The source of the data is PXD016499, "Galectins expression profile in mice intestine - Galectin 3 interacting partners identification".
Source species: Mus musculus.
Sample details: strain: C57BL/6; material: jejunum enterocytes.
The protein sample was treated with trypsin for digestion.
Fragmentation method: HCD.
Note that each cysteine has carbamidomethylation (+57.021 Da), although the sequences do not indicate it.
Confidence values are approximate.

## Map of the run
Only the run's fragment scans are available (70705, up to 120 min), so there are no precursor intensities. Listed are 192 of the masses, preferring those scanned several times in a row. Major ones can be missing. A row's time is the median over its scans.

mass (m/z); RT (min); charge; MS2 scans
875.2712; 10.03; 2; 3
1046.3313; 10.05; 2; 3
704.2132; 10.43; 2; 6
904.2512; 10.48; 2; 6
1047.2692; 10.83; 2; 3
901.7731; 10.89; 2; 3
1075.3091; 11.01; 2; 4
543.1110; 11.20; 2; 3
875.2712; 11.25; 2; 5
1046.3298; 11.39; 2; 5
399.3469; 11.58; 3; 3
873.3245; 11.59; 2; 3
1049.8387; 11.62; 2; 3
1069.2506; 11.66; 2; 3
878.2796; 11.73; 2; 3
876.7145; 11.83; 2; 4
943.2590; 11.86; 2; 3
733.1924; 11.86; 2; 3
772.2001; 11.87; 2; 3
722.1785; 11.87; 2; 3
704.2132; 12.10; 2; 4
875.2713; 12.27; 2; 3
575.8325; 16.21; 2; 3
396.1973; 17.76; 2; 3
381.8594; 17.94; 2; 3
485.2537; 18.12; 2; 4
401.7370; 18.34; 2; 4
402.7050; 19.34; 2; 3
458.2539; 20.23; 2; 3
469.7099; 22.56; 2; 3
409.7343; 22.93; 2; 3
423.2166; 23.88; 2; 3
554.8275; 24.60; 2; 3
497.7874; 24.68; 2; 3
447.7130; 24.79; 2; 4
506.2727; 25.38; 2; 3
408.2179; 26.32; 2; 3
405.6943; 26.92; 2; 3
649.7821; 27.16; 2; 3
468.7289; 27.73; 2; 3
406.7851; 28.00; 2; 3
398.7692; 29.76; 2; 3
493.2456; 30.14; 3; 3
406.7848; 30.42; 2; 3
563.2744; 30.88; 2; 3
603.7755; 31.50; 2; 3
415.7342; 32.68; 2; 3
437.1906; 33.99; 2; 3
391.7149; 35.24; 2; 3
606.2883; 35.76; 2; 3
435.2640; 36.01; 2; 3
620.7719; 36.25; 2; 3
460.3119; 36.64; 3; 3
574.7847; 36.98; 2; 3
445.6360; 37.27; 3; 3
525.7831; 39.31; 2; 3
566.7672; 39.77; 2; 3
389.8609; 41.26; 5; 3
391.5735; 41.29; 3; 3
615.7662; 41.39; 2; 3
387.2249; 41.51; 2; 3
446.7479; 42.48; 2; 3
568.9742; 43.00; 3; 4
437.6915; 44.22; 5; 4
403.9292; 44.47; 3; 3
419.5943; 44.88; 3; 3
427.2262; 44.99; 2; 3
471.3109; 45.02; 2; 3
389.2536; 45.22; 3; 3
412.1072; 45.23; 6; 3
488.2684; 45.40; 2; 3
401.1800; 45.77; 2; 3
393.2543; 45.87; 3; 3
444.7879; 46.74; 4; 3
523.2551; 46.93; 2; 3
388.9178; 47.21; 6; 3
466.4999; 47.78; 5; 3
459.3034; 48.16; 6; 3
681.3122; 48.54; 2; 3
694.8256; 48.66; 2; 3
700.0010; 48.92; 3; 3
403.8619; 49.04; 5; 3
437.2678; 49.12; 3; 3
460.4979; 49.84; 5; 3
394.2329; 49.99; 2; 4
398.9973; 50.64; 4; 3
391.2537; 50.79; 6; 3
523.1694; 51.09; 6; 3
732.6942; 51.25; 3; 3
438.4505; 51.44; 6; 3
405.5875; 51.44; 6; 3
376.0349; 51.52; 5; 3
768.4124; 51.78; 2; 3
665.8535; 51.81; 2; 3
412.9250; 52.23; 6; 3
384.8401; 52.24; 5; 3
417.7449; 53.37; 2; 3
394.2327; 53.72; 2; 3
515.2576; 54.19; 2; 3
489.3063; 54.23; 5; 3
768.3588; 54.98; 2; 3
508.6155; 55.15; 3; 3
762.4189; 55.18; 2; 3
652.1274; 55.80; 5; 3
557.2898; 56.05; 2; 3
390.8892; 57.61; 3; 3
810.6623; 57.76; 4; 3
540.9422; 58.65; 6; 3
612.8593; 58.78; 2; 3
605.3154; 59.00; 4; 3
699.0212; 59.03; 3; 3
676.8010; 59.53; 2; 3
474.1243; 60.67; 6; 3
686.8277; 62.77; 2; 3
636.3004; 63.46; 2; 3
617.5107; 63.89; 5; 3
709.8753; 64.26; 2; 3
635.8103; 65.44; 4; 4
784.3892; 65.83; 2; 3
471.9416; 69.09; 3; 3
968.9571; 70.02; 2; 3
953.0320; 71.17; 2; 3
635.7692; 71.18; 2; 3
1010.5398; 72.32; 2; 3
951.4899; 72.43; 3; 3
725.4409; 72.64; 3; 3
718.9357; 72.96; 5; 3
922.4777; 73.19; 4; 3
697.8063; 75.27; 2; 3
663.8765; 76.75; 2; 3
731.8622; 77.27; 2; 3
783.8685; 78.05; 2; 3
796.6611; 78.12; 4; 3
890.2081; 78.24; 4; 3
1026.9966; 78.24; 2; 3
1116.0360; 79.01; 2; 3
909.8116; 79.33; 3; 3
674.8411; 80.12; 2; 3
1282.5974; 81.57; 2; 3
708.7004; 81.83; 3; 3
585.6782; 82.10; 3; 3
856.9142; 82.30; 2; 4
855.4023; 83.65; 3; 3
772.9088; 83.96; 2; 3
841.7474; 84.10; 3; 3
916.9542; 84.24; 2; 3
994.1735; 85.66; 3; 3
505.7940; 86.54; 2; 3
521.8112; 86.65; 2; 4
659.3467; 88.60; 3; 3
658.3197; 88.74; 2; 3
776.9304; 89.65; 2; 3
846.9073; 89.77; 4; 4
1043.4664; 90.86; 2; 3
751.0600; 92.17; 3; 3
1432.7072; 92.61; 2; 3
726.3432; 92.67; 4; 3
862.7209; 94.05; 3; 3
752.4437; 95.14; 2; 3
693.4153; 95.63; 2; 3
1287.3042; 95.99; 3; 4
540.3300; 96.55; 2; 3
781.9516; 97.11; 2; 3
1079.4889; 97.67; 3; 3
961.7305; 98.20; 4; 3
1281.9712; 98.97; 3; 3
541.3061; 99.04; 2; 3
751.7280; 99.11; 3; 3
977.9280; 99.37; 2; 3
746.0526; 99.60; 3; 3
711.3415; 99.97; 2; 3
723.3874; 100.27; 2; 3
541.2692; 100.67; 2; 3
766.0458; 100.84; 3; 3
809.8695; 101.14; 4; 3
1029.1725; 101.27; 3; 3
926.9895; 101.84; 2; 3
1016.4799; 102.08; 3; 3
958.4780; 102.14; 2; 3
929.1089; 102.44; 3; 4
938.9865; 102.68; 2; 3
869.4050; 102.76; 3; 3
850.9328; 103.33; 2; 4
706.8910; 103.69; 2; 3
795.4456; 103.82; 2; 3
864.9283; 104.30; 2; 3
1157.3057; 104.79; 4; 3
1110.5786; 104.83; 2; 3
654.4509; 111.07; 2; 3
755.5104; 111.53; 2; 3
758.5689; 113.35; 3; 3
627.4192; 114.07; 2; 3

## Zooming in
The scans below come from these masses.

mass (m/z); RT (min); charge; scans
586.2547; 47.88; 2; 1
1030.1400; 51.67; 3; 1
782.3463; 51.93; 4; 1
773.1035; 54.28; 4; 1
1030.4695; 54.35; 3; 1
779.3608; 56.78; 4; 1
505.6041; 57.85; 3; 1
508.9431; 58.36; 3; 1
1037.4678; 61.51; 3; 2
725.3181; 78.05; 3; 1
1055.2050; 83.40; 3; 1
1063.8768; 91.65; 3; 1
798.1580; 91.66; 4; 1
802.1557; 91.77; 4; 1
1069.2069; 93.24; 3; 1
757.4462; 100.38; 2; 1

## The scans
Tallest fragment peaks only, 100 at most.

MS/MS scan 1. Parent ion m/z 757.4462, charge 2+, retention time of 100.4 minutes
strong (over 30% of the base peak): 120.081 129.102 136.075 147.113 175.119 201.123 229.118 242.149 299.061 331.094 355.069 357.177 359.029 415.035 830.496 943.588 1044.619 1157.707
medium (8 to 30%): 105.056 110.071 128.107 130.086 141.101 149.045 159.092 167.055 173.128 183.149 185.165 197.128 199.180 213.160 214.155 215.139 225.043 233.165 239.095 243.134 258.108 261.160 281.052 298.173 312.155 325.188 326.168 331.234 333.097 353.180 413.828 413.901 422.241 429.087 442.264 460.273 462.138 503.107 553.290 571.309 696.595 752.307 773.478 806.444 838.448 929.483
Suggested sequence: VEQLTLGSLLEALK
Estimated confidence: very strong
Peak identities: y1-H2O at 129.102, y1-NH3 at 130.086, y1 at 147.113, a2 at 201.123, b2 at 229.118, y3 at 331.234, b3 at 357.177, y4-H2O at 442.264, y4 at 460.273, b5 at 571.309, y7 at 773.478, y8 at 830.496, y9 at 943.588, y10 at 1044.619, y11 at 1157.707

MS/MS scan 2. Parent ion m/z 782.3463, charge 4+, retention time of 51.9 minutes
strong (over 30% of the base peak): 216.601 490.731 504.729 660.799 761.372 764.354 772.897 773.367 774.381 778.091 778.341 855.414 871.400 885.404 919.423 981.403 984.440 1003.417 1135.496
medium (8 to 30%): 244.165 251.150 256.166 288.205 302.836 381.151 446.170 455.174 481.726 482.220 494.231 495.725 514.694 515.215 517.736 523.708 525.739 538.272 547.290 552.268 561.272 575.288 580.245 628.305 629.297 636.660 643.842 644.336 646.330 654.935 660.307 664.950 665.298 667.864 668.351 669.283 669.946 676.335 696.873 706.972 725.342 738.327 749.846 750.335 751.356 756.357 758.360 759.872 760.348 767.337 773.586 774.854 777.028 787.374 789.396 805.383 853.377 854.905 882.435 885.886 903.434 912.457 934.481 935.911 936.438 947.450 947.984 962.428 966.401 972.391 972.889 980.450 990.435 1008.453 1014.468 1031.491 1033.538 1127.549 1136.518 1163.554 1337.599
Suggested sequence: unidentified

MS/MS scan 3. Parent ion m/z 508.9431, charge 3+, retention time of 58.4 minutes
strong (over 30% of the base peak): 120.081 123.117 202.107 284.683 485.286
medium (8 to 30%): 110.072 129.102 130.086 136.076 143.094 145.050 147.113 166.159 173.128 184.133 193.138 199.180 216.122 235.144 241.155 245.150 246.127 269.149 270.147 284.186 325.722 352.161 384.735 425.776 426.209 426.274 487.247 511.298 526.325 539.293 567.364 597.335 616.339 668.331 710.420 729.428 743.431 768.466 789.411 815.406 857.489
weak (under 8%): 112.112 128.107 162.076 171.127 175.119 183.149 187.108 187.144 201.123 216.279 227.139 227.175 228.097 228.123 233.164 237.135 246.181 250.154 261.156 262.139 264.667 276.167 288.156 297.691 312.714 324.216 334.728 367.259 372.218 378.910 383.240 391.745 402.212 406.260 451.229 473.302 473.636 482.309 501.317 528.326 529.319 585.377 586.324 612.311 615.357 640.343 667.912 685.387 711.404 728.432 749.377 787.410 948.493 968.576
Suggested sequence: (+26)-RENLEFIDVHVK
Estimated confidence: moderate
Peak identities: H immonium at 110.072, F immonium at 120.081, y1-H2O at 129.102, y1-NH3 at 130.086, y1 at 147.113, y2 at 246.181, y3 at 383.240, b3 at 426.209, y4 at 482.309, a4 at 511.298, b4 at 539.293, y5 at 597.335, a5 at 640.343, b5 at 668.331, y6 at 710.420, a6 at 787.410, b6 at 815.406, y7 at 857.489

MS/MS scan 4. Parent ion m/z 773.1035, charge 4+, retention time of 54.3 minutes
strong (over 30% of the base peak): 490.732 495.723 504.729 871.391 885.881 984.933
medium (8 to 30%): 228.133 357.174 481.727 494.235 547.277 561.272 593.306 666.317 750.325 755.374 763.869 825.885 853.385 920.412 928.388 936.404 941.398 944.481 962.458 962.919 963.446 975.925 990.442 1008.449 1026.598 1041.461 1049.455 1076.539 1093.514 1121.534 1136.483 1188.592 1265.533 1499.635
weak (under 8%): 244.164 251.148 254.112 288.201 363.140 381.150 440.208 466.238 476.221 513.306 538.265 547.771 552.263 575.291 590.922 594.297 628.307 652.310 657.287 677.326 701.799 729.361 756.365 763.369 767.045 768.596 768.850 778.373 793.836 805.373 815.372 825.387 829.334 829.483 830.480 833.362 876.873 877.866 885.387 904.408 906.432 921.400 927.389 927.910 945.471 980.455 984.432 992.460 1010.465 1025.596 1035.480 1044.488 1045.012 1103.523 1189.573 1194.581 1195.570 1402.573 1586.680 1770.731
Suggested sequence: EGGHIVYDHLPTPSSPHESEN(deam)EECVRI
Estimated confidence: moderate
Peak identities: internal HI at 251.148, y2 at 288.201, b4-H2O at 363.140, b4 at 381.150, a5 at 466.238, b5-H2O at 476.221, b5 at 494.235, b9-H2O 2+ at 495.723, b9 2+ at 504.729, b10-H2O 2+ at 552.263, b10 2+ at 561.272, b6-H2O at 575.291, y15 3+ at 590.922, b6 at 593.306, y11 2+ at 701.799, y12 2+ at 750.325, b7 at 756.365, p-H2O 4+ at 768.596, p-NH3 4+ at 768.850, y13 2+ at 793.836, b8-H2O at 853.385, b8 at 871.391, y15-H2O 2+ at 876.873, y15 2+ at 885.881, y7 at 920.412, y16-H2O 2+ at 927.389, y16 2+ at 936.404, y17-H2O 2+ at 975.925, a9 at 980.455, y17 2+ at 984.933, b9-H2O at 990.442, b9 at 1008.449, y18 2+ at 1041.461, y8 at 1049.455, b10-H2O at 1103.523, b10 at 1121.534, y9 at 1136.483, y10 at 1265.533, y11 at 1402.573, y12 at 1499.635, y13 at 1586.680

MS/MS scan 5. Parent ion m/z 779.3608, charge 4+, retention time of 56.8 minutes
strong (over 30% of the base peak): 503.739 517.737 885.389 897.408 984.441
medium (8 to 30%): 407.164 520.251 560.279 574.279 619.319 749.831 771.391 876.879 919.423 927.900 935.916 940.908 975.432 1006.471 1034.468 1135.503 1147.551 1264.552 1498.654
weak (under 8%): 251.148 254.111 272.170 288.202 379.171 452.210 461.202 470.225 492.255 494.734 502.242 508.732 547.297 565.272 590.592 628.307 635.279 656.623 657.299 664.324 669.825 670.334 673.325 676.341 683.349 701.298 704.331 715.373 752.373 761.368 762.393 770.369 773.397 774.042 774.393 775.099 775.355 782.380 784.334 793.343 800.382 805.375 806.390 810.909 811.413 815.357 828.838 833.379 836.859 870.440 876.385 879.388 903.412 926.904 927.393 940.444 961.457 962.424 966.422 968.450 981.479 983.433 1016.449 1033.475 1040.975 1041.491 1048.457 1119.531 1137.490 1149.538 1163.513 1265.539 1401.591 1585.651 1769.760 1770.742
Suggested sequence: (+26)-EGGHIVYDHLPTPSSPHESENEECVRI
Estimated confidence: strong
Peak identities: internal HI at 251.148, y2 at 288.202, a4 at 379.171, b4 at 407.164, internal PTPSS at 470.225, a5 at 492.255, b5-H2O at 502.242, b9-H2O 2+ at 508.732, b9 2+ at 517.737, b5 at 520.251, y4 at 547.297, b10-H2O 2+ at 565.272, b10 2+ at 574.279, y15 3+ at 590.592, b6 at 619.319, internal PSSPHE at 635.279, y17 3+ at 656.623, b12-H2O 2+ at 664.324, b12 2+ at 673.325, y5 at 676.341, y11 2+ at 701.298, y12 2+ at 749.831, p-NH3 4+ at 775.099, p-NH3 4+ M+1 at 775.355, b7 at 782.380, y13-H2O 2+ at 784.334, y13 2+ at 793.343, y6 at 805.375, y14 2+ at 836.859, y15-H2O 2+ at 876.385, y15-NH3 2+ at 876.879, b8-H2O at 879.388, y15 2+ at 885.389, b8 at 897.408, y23 3+ at 903.412, y7 at 919.423, y16-H2O 2+ at 926.904, y16-NH3 2+ at 927.393, y16 2+ at 935.916, y17-H2O 2+ at 975.432, y17 2+ at 984.441, a9 at 1006.471, b9-H2O at 1016.449, b9 at 1034.468, y18 2+ at 1040.975, y8 at 1048.457, y9 at 1135.503, b10 at 1147.551, y10 at 1264.552, y11 at 1401.591, y12 at 1498.654, y15 at 1769.760

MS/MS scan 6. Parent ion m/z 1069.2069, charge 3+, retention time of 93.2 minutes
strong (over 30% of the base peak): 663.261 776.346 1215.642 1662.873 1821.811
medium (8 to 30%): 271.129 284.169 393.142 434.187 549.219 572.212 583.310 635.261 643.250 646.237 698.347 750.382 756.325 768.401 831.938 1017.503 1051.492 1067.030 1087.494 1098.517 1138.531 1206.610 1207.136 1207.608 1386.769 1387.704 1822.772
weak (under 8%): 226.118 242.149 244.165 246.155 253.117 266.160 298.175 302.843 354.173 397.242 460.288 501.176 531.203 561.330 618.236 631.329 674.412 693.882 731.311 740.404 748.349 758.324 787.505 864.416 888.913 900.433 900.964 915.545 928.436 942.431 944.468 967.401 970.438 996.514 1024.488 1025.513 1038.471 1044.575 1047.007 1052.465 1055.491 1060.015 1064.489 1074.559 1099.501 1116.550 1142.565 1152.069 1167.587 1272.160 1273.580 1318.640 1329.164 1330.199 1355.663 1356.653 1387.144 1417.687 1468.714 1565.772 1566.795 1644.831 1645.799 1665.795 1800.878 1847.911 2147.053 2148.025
Suggested sequence: (ac)-LDYDNIPTVVFSHPPIGTVGLTEDEAVHK
Estimated confidence: weak
Peak identities: b2-H2O at 253.117, y2-H2O at 266.160, b2 at 271.129, y2 at 284.169, internal PTV at 298.175, internal YDN at 393.142, internal PTVV at 397.242, b3 at 434.187, b4-H2O at 531.203, b4 at 549.219, y5 at 583.310, b5-NH3 at 646.237, b5 at 663.261, y6 at 698.347, a6 at 748.349, b6-H2O at 758.324, b6 at 776.346, y16 2+ at 831.938, y8 at 928.436, y19 2+ at 1017.503, y9-NH3 at 1024.488, b9-H2O at 1055.491, y23-H2O 2+ at 1206.610, y23-NH3 2+ at 1207.136, y23 2+ at 1215.642, y24 2+ at 1272.160, y13 at 1355.663, y16-H2O at 1644.831, y16 at 1662.873, b20-H2O at 2147.053, b20-NH3 at 2148.025

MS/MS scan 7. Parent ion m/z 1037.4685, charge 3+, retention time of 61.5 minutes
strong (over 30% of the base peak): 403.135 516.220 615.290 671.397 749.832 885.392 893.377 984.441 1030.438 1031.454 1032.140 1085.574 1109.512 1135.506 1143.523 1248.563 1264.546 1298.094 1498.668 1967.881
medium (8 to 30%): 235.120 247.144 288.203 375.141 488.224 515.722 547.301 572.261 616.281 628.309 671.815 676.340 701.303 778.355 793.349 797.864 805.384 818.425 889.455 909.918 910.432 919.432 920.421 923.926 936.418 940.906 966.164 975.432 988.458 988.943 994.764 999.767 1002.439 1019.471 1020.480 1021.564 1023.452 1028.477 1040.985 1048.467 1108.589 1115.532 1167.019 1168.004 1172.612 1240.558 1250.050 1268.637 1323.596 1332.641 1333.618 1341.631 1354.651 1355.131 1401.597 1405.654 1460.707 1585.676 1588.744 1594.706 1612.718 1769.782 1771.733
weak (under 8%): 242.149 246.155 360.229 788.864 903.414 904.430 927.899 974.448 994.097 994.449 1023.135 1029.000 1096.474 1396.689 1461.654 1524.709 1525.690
Against scan 5, the neutral mass is about 4.03 Da lighter. The peaks in common include scan 5's y11 2+, y12, y12 2+, y13 2+, y15, y15 2+, y17 2+ and y18 2+. Shifted by that mass: scan 5's b4 to 403.135, b5 to 516.220, b6 to 615.290, b7 to 778.355, b8 to 893.377.
Suggested sequence: EGGHIVYDHLPTPSSPHESENEECVRI with a sodium ion in place of a proton (+21.982 Da) (unlocalised)
Estimated confidence: strong
Peak identities: internal PH at 235.120, y2 at 288.203, a4 at 375.141, b4 at 403.135, a5 at 488.224, b9 2+ at 515.722, b5 at 516.220, y4 at 547.301, b10 2+ at 572.261, b6 at 615.290, y5 at 676.340, y11 2+ at 701.303, y12 2+ at 749.832, b7 at 778.355, y13 2+ at 793.349, b15-H2O 2+ at 797.864, y6 at 805.384, y15 2+ at 885.392, b8 at 893.377, y7 at 919.432, b17 2+ at 923.926, y17-H2O 2+ at 975.432, y17 2+ at 984.441, b18 2+ at 988.458, a9 at 1002.439, b9 at 1030.438, p-H2O 3+ at 1031.454, y18 2+ at 1040.985, y8 at 1048.467, b20 2+ at 1096.474, y19 2+ at 1109.512, y9 at 1135.506, b10 at 1143.523, y20 2+ at 1167.019, b11 at 1240.558, y21 2+ at 1248.563, y10 at 1264.546, y22 2+ at 1298.094, b12-H2O at 1323.596, b12 at 1341.631, y23 2+ at 1354.651, y11 at 1401.597, y12 at 1498.668, b14 at 1525.690, y13 at 1585.676, b15-H2O at 1594.706, b15 at 1612.718, y15 at 1769.782, y17 at 1967.881

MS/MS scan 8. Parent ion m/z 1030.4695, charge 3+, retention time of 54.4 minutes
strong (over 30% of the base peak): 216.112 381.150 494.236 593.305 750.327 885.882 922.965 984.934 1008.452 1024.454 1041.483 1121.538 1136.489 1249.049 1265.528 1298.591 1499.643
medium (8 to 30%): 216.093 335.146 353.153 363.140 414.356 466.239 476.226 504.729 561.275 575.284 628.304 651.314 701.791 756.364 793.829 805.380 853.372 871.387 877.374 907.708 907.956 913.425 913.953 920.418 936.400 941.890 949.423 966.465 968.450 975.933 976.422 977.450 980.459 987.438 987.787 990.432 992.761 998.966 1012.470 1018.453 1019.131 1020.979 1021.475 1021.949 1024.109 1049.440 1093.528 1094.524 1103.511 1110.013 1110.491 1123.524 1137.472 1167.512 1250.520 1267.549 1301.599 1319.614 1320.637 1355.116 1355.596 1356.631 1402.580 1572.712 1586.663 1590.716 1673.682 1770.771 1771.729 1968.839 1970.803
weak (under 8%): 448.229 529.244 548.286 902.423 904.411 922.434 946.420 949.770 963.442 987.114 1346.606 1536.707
Suggested sequence: EGGHIVYDHLPTPSSPHESEN(deam)EECVRI
Estimated confidence: strong
Peak identities: a4 at 353.153, b4-H2O at 363.140, b4 at 381.150, a5 at 466.239, b5-H2O at 476.226, b5 at 494.236, b9 2+ at 504.729, b10 2+ at 561.275, b6-H2O at 575.284, b6 at 593.305, b12-H2O 2+ at 651.314, y11 2+ at 701.791, y12 2+ at 750.327, b7 at 756.364, y13 2+ at 793.829, y6 at 805.380, b8-H2O at 853.372, b8 at 871.387, y15-NH3 2+ at 877.374, y15 2+ at 885.882, y7 at 920.418, y16 2+ at 936.400, b18-H2O 2+ at 968.450, y17-H2O 2+ at 975.933, y17-NH3 2+ at 976.422, b18 2+ at 977.450, a9 at 980.459, y17 2+ at 984.934, b9-H2O at 990.432, b9 at 1008.452, b19 2+ at 1020.979, b19 2+ M+1 at 1021.475, p-H2O 3+ at 1024.454, y18 2+ at 1041.483, y8 at 1049.440, b10-H2O at 1103.511, y19 2+ at 1110.013, b10 at 1121.538, y9 at 1136.489, y20 2+ at 1167.512, y21 2+ at 1249.049, y10 at 1265.528, y22 2+ at 1298.591, b12 at 1319.614, y23-NH3 2+ at 1346.606, y23 2+ at 1355.116, y11 at 1402.580, y12 at 1499.643, y13 at 1586.663, y14 at 1673.682, y15 at 1770.771, y17 at 1968.839

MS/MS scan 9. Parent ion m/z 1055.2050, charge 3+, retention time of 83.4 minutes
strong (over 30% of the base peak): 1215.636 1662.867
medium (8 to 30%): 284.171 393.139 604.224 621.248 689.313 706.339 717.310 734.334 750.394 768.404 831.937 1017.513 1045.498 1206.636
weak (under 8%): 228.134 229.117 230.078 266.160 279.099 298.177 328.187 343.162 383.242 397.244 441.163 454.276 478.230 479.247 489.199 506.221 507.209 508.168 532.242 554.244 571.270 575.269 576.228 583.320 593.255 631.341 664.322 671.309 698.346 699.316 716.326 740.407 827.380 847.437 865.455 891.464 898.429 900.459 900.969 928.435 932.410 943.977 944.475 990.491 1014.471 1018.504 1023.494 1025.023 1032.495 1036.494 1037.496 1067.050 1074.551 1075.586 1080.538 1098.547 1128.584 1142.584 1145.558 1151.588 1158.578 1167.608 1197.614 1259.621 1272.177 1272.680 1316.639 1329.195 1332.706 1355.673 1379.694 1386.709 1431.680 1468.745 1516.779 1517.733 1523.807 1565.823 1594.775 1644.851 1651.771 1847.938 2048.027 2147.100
Suggested sequence: LDYDNIPTVVFSHPPIGTVGLTEDEAVHK
Estimated confidence: very strong
Peak identities: internal NI at 228.134, b2 at 229.117, internal DN at 230.078, y2-H2O at 266.160, internal DY at 279.099, y2 at 284.171, internal PTV at 298.177, internal DNI at 343.162, y3 at 383.242, internal YDN at 393.139, internal PTVV at 397.244, y4 at 454.276, b4-H2O at 489.199, internal YDNI at 506.221, b4 at 507.209, internal DYDN at 508.168, y5 at 583.320, a5 at 593.255, b5-NH3 at 604.224, b5 at 621.248, internal PTVVFS at 631.341, y6 at 698.346, a6 at 706.339, b6-H2O at 716.326, b6-NH3 at 717.310, b6 at 734.334, y7 at 827.380, y16 2+ at 831.937, y17-H2O 2+ at 891.464, y17 2+ at 900.459, y17 2+ M+1 at 900.969, y8 at 928.435, y18 2+ at 943.977, y18 2+ M+1 at 944.475, b9-NH3 at 1014.471, y19 2+ at 1017.513, y9-H2O at 1023.494, b19-NH3 2+ at 1025.023, y20 2+ at 1067.050, y10-H2O at 1080.538, y10 at 1098.547, y11 at 1197.614, y23-H2O 2+ at 1206.636, y23 2+ at 1215.636, b11-H2O at 1259.621, y24 2+ at 1272.177, y24 2+ M+1 at 1272.680, y25 2+ at 1329.195, y13 at 1355.673, y26 2+ at 1386.709, y14 at 1468.745, y15 at 1565.823, y16-H2O at 1644.851, y16 at 1662.867, b17-H2O at 1847.938, b19-H2O at 2048.027

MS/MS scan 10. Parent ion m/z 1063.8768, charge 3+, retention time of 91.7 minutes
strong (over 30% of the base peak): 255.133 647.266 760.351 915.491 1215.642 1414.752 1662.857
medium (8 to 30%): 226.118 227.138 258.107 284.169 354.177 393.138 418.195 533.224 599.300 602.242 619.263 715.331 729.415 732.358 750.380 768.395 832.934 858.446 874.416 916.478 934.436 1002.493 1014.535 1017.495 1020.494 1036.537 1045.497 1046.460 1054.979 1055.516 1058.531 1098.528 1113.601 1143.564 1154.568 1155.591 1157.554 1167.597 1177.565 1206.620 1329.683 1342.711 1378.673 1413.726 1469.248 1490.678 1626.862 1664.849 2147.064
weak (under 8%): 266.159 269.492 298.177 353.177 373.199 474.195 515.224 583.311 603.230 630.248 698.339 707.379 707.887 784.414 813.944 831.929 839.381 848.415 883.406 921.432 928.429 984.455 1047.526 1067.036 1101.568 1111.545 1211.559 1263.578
Suggested sequence: (+26)-LDYDNIPTVVFSHPPIGTVGLTEDEAVHK
Estimated confidence: weak
Peak identities: a2 at 227.138, b2 at 255.133, y2-H2O at 266.159, y2 at 284.169, internal YDN at 393.138, b3 at 418.195, b4 at 533.224, y5 at 583.311, y11 2+ at 599.300, a5 at 619.263, b5-NH3 at 630.248, b5 at 647.266, y6 at 698.339, b6 at 760.351, y16 2+ at 831.929, b7-H2O at 839.381, y8 at 928.429, y19 2+ at 1017.495, y20-NH3 2+ at 1058.531, y20 2+ at 1067.036, y10 at 1098.528, y23-H2O 2+ at 1206.620, y23 2+ at 1215.642, y16 at 1662.857

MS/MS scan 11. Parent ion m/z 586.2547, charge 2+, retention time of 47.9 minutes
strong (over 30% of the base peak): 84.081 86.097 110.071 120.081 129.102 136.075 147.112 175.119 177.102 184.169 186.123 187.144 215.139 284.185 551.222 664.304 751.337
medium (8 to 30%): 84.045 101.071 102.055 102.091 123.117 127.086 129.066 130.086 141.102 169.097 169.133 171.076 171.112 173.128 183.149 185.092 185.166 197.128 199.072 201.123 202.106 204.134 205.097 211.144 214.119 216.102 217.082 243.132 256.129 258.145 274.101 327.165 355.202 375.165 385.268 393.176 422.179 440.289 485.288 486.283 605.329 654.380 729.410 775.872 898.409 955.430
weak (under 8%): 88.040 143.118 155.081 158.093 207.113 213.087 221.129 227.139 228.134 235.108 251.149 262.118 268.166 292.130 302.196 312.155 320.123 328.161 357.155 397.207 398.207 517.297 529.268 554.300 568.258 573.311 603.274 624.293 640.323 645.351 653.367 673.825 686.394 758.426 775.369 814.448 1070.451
Suggested sequence: TN(deam)GFSLESCR
Estimated confidence: very strong
Peak identities: E-H2O immonium at 84.045, L/I immonium at 86.097, E immonium at 102.055, F immonium at 120.081, y1-NH3 at 158.093, y1 at 175.119, b2-H2O at 199.072, b2 at 217.082, b3 at 274.101, internal GFS at 292.130, internal N(deam)GF at 320.123, y3 at 422.179, y4 at 551.222, b6-H2O at 603.274, y5 at 664.304, y6 at 751.337, y7 at 898.409, y8 at 955.430, y9 at 1070.451

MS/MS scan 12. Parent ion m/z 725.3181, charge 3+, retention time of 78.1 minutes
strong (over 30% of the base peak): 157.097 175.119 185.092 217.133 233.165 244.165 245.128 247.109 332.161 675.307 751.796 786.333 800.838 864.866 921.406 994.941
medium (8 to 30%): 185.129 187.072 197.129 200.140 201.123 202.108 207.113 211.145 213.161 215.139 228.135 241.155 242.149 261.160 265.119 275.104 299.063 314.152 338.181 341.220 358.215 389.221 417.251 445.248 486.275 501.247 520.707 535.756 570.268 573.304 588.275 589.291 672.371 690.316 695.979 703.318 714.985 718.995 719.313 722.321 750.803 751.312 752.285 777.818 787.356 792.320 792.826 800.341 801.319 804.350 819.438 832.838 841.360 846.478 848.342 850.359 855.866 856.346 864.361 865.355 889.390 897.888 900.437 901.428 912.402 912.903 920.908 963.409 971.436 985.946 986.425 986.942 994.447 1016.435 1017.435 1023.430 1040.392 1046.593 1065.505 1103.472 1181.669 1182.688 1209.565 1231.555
Suggested sequence: SPFLQVFNNSPDESSYYR with an aluminium ion in place of three protons (+23.958 Da); the site is not settled
Estimated confidence: strong
Peak identities: a2 at 157.097, y1 at 175.119, b2 at 185.092, internal QV-CO at 200.140, internal PF-CO at 217.133, internal QV at 228.135, internal FL-CO at 233.165, internal LQ at 242.149, internal PF at 245.128, internal FL at 261.160, b3-H2O at 314.152, b3 at 332.161, y2 at 338.181, internal LQV at 341.220, internal PFL at 358.215, internal FLQ at 389.221, a4 at 417.251, b4 at 445.248, y3 at 501.247, y8 2+ at 520.707, y4-H2O at 570.268, b5 at 573.304, y4 at 588.275, b6 at 672.371, y5 at 675.307, p-H2O 3+ at 719.313, y12 2+ at 751.796, y6-H2O at 786.333, y13-H2O 2+ at 792.320, y13-NH3 2+ at 792.826, y13 2+ at 801.319, y6 at 804.350, b7 at 819.438, y14-H2O 2+ at 856.346, y14 2+ at 865.355, y15-H2O 2+ at 912.903, y16-H2O 2+ at 986.425, y8 at 1040.392

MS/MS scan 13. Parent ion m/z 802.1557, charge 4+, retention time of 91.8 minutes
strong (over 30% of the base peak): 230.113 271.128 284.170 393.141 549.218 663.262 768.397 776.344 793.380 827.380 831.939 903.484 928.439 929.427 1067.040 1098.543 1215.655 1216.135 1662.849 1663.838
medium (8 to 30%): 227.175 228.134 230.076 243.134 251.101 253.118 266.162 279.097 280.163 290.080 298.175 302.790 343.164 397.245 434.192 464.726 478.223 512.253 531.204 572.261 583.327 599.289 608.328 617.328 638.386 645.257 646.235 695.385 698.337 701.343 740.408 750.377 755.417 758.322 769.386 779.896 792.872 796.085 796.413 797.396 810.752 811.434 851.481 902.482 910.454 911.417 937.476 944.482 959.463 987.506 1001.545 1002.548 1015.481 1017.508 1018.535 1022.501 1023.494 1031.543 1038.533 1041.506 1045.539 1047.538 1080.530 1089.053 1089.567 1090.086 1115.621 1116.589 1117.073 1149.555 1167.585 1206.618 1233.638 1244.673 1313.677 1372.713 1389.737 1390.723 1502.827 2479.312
Against scan 9, this peptide measures about 42.00 Da heavier. The peaks in common include that scan's y7, y8, y10, y16, y16 2+, y19 2+, y20 2+ and y23 2+. Shifted by that mass: that scan's b4 to 549.218, b5 to 663.262, b6 to 776.344.
Suggested sequence: (ac)-LDYDNIPTVVFSHPPIGTVGLTEDEAVHK
Estimated confidence: strong
Peak identities: internal NI at 228.134, internal DN at 230.076, a2 at 243.134, internal DY-CO at 251.101, b2-H2O at 253.118, y2-H2O at 266.162, b2 at 271.128, internal DY at 279.097, internal PTV-H2O at 280.163, y2 at 284.170, internal PTV at 298.175, internal YDN at 393.141, internal PTVV at 397.245, b3 at 434.192, y8 2+ at 464.726, y9-H2O 2+ at 512.253, b4-H2O at 531.204, b4 at 549.218, y5 at 583.327, b5-H2O at 645.257, b5-NH3 at 646.235, b5 at 663.262, y6 at 698.337, b6-H2O at 758.322, b6 at 776.344, y23 3+ at 810.752, y7 at 827.380, y16 2+ at 831.939, y8-NH3 at 911.417, y8 at 928.439, y19 2+ at 1017.508, y9-H2O at 1023.494, y9 at 1041.506, b19-H2O 2+ at 1045.539, y20 2+ at 1067.040, y10-H2O at 1080.530, y10 at 1098.543, y21 2+ at 1116.589, y23-H2O 2+ at 1206.618, y23 2+ at 1215.655, y16 at 1662.849

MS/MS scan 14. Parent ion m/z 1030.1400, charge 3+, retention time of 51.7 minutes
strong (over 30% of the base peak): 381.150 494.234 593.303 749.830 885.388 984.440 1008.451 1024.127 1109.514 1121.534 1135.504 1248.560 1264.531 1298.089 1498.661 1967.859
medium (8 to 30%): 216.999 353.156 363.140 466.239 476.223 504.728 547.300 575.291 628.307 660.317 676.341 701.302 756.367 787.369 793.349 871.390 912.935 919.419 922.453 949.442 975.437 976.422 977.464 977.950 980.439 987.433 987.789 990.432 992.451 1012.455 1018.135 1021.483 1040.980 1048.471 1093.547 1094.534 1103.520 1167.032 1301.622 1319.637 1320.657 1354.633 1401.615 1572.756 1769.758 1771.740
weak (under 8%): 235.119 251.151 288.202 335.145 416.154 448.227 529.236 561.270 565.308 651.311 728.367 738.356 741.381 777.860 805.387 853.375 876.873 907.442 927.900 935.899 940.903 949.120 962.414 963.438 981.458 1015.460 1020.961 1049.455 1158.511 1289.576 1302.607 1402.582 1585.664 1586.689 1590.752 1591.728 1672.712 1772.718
Relative to scan 8, this peptide measures about 0.99 Da lighter. Shared peaks include scan 8's b9, b9 2+, b10, b10 2+, b12, b18 2+, b19 2+ and y6. Moved by the same mass: scan 8's y7 to 919.419, y8 to 1048.471, y9 to 1135.504, y10 to 1264.531, y11 to 1401.615.
Suggested sequence: EGGHIVYDHLPTPSSPHESENEECVRI
Estimated confidence: very strong
Peak identities: internal PH at 235.119, internal HI at 251.151, y2 at 288.202, a4 at 353.156, b4-H2O at 363.140, b4 at 381.150, internal YDH at 416.154, a5 at 466.239, b5-H2O at 476.223, b5 at 494.234, b9 2+ at 504.728, internal YDHL at 529.236, y4 at 547.300, b10 2+ at 561.270, a6 at 565.308, b6-H2O at 575.291, b6 at 593.303, b12-H2O 2+ at 651.311, b12 2+ at 660.317, y5 at 676.341, y11 2+ at 701.302, a7 at 728.367, b7-H2O at 738.356, y12 2+ at 749.830, b7 at 756.367, y6-H2O at 787.369, y13 2+ at 793.349, y6 at 805.387, b8-H2O at 853.375, b8 at 871.390, y15-NH3 2+ at 876.873, y15 2+ at 885.388, b17 2+ at 912.935, y7 at 919.419, y16 2+ at 935.899, y17-H2O 2+ at 975.437, b18 2+ at 977.464, y17 2+ at 984.440, b9-H2O at 990.432, b9 at 1008.451, b19 2+ at 1020.961, p-H2O 3+ at 1024.127, y18 2+ at 1040.980, y8 at 1048.471, b10-H2O at 1103.520, y19 2+ at 1109.514, b10 at 1121.534, y9 at 1135.504, y20-NH3 2+ at 1158.511, y20 2+ at 1167.032, y21 2+ at 1248.560, y10 at 1264.531, y22-NH3 2+ at 1289.576, y22 2+ at 1298.089, b12-H2O at 1301.622, b12 at 1319.637, y23 2+ at 1354.633, y11 at 1401.615, y12 at 1498.661, b15-H2O at 1572.756, y13 at 1585.664, b15 at 1590.752, y14 at 1672.712, y15 at 1769.758, y17 at 1967.859

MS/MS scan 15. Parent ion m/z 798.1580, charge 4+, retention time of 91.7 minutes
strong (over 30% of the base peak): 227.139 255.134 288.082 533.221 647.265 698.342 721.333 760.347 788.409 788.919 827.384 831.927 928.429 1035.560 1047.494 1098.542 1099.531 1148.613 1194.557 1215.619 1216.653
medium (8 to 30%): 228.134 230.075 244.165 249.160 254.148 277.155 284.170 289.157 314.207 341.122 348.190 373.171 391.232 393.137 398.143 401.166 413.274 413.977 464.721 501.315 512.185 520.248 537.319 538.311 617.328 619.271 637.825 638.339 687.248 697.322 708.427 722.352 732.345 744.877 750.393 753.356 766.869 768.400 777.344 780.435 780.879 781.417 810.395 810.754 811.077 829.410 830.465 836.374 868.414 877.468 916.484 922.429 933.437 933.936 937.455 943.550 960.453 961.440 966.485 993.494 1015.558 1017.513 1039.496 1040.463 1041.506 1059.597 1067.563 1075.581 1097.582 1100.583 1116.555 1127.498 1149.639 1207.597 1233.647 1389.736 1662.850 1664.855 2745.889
Suggested sequence: (+26)-LDYDNIPTVVFSHPPIGTVGLTEDEAVHK
Estimated confidence: weak
Peak identities: a2 at 227.139, b2 at 255.134, y2 at 284.170, internal YDN at 393.137, y8 2+ at 464.721, b4 at 533.221, a5 at 619.271, b5 at 647.265, y6 at 698.342, b6 at 760.347, y23 3+ at 810.754, y7 at 827.384, y16 2+ at 831.927, y8 at 928.429, y19 2+ at 1017.513, b9-H2O at 1039.496, y9 at 1041.506, y10 at 1098.542, y23 2+ at 1215.619, y16 at 1662.850

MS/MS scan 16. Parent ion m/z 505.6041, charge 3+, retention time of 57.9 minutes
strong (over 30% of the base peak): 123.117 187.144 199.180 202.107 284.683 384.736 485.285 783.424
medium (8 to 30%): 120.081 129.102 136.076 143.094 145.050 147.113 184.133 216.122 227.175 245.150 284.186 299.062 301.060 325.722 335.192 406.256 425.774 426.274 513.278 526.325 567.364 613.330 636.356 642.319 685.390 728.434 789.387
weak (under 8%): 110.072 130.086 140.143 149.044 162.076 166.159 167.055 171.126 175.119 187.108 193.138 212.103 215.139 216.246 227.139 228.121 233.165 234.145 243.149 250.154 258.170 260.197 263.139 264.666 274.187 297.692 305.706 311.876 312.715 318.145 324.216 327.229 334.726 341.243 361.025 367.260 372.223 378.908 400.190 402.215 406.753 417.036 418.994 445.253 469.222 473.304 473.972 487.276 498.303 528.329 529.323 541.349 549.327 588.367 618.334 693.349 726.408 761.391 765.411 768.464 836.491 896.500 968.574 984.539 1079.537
Suggested sequence: RENLEFIDVH(ox)VK
Estimated confidence: very weak
Peak identities: H immonium at 110.072, F immonium at 120.081, y1-H2O at 129.102, y1-NH3 at 130.086, y1 at 147.113, b3 at 400.190, a4 at 485.285, y4 at 498.303, b4 at 513.278, y5 at 613.330, b5 at 642.319, y6 at 726.408, a6 at 761.391, b6 at 789.387

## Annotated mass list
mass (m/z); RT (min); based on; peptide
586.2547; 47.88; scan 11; TN(deam)GFSLESCR
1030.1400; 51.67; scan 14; EGGHIVYDHLPTPSSPHESENEECVRI
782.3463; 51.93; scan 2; unlabelled
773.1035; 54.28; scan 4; EGGHIVYDHLPTPSSPHESEN(deam)EECVRI (uncertain)
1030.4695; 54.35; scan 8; EGGHIVYDHLPTPSSPHESEN(deam)EECVRI
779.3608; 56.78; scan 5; (+26)-EGGHIVYDHLPTPSSPHESENEECVRI
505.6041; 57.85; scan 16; RENLEFIDVH(ox)VK (only a guess)
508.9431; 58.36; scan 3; (+26)-RENLEFIDVHVK (uncertain)
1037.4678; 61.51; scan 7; EGGHIVYDHLPTPSSPHESENEECVRI, carrying a sodium ion in place of a proton (+21.982 Da) at an undetermined site
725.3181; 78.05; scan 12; SPFLQVFNNSPDESSYYR with an aluminium ion in place of three protons (+23.958 Da) (unlocalised)
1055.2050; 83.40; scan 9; LDYDNIPTVVFSHPPIGTVGLTEDEAVHK
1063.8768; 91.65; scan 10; (+26)-LDYDNIPTVVFSHPPIGTVGLTEDEAVHK (only a guess)
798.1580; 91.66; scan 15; (+26)-LDYDNIPTVVFSHPPIGTVGLTEDEAVHK (only a guess)
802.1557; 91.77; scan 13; (ac)-LDYDNIPTVVFSHPPIGTVGLTEDEAVHK
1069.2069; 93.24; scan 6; (ac)-LDYDNIPTVVFSHPPIGTVGLTEDEAVHK (only a guess)
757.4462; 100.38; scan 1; VEQLTLGSLLEALK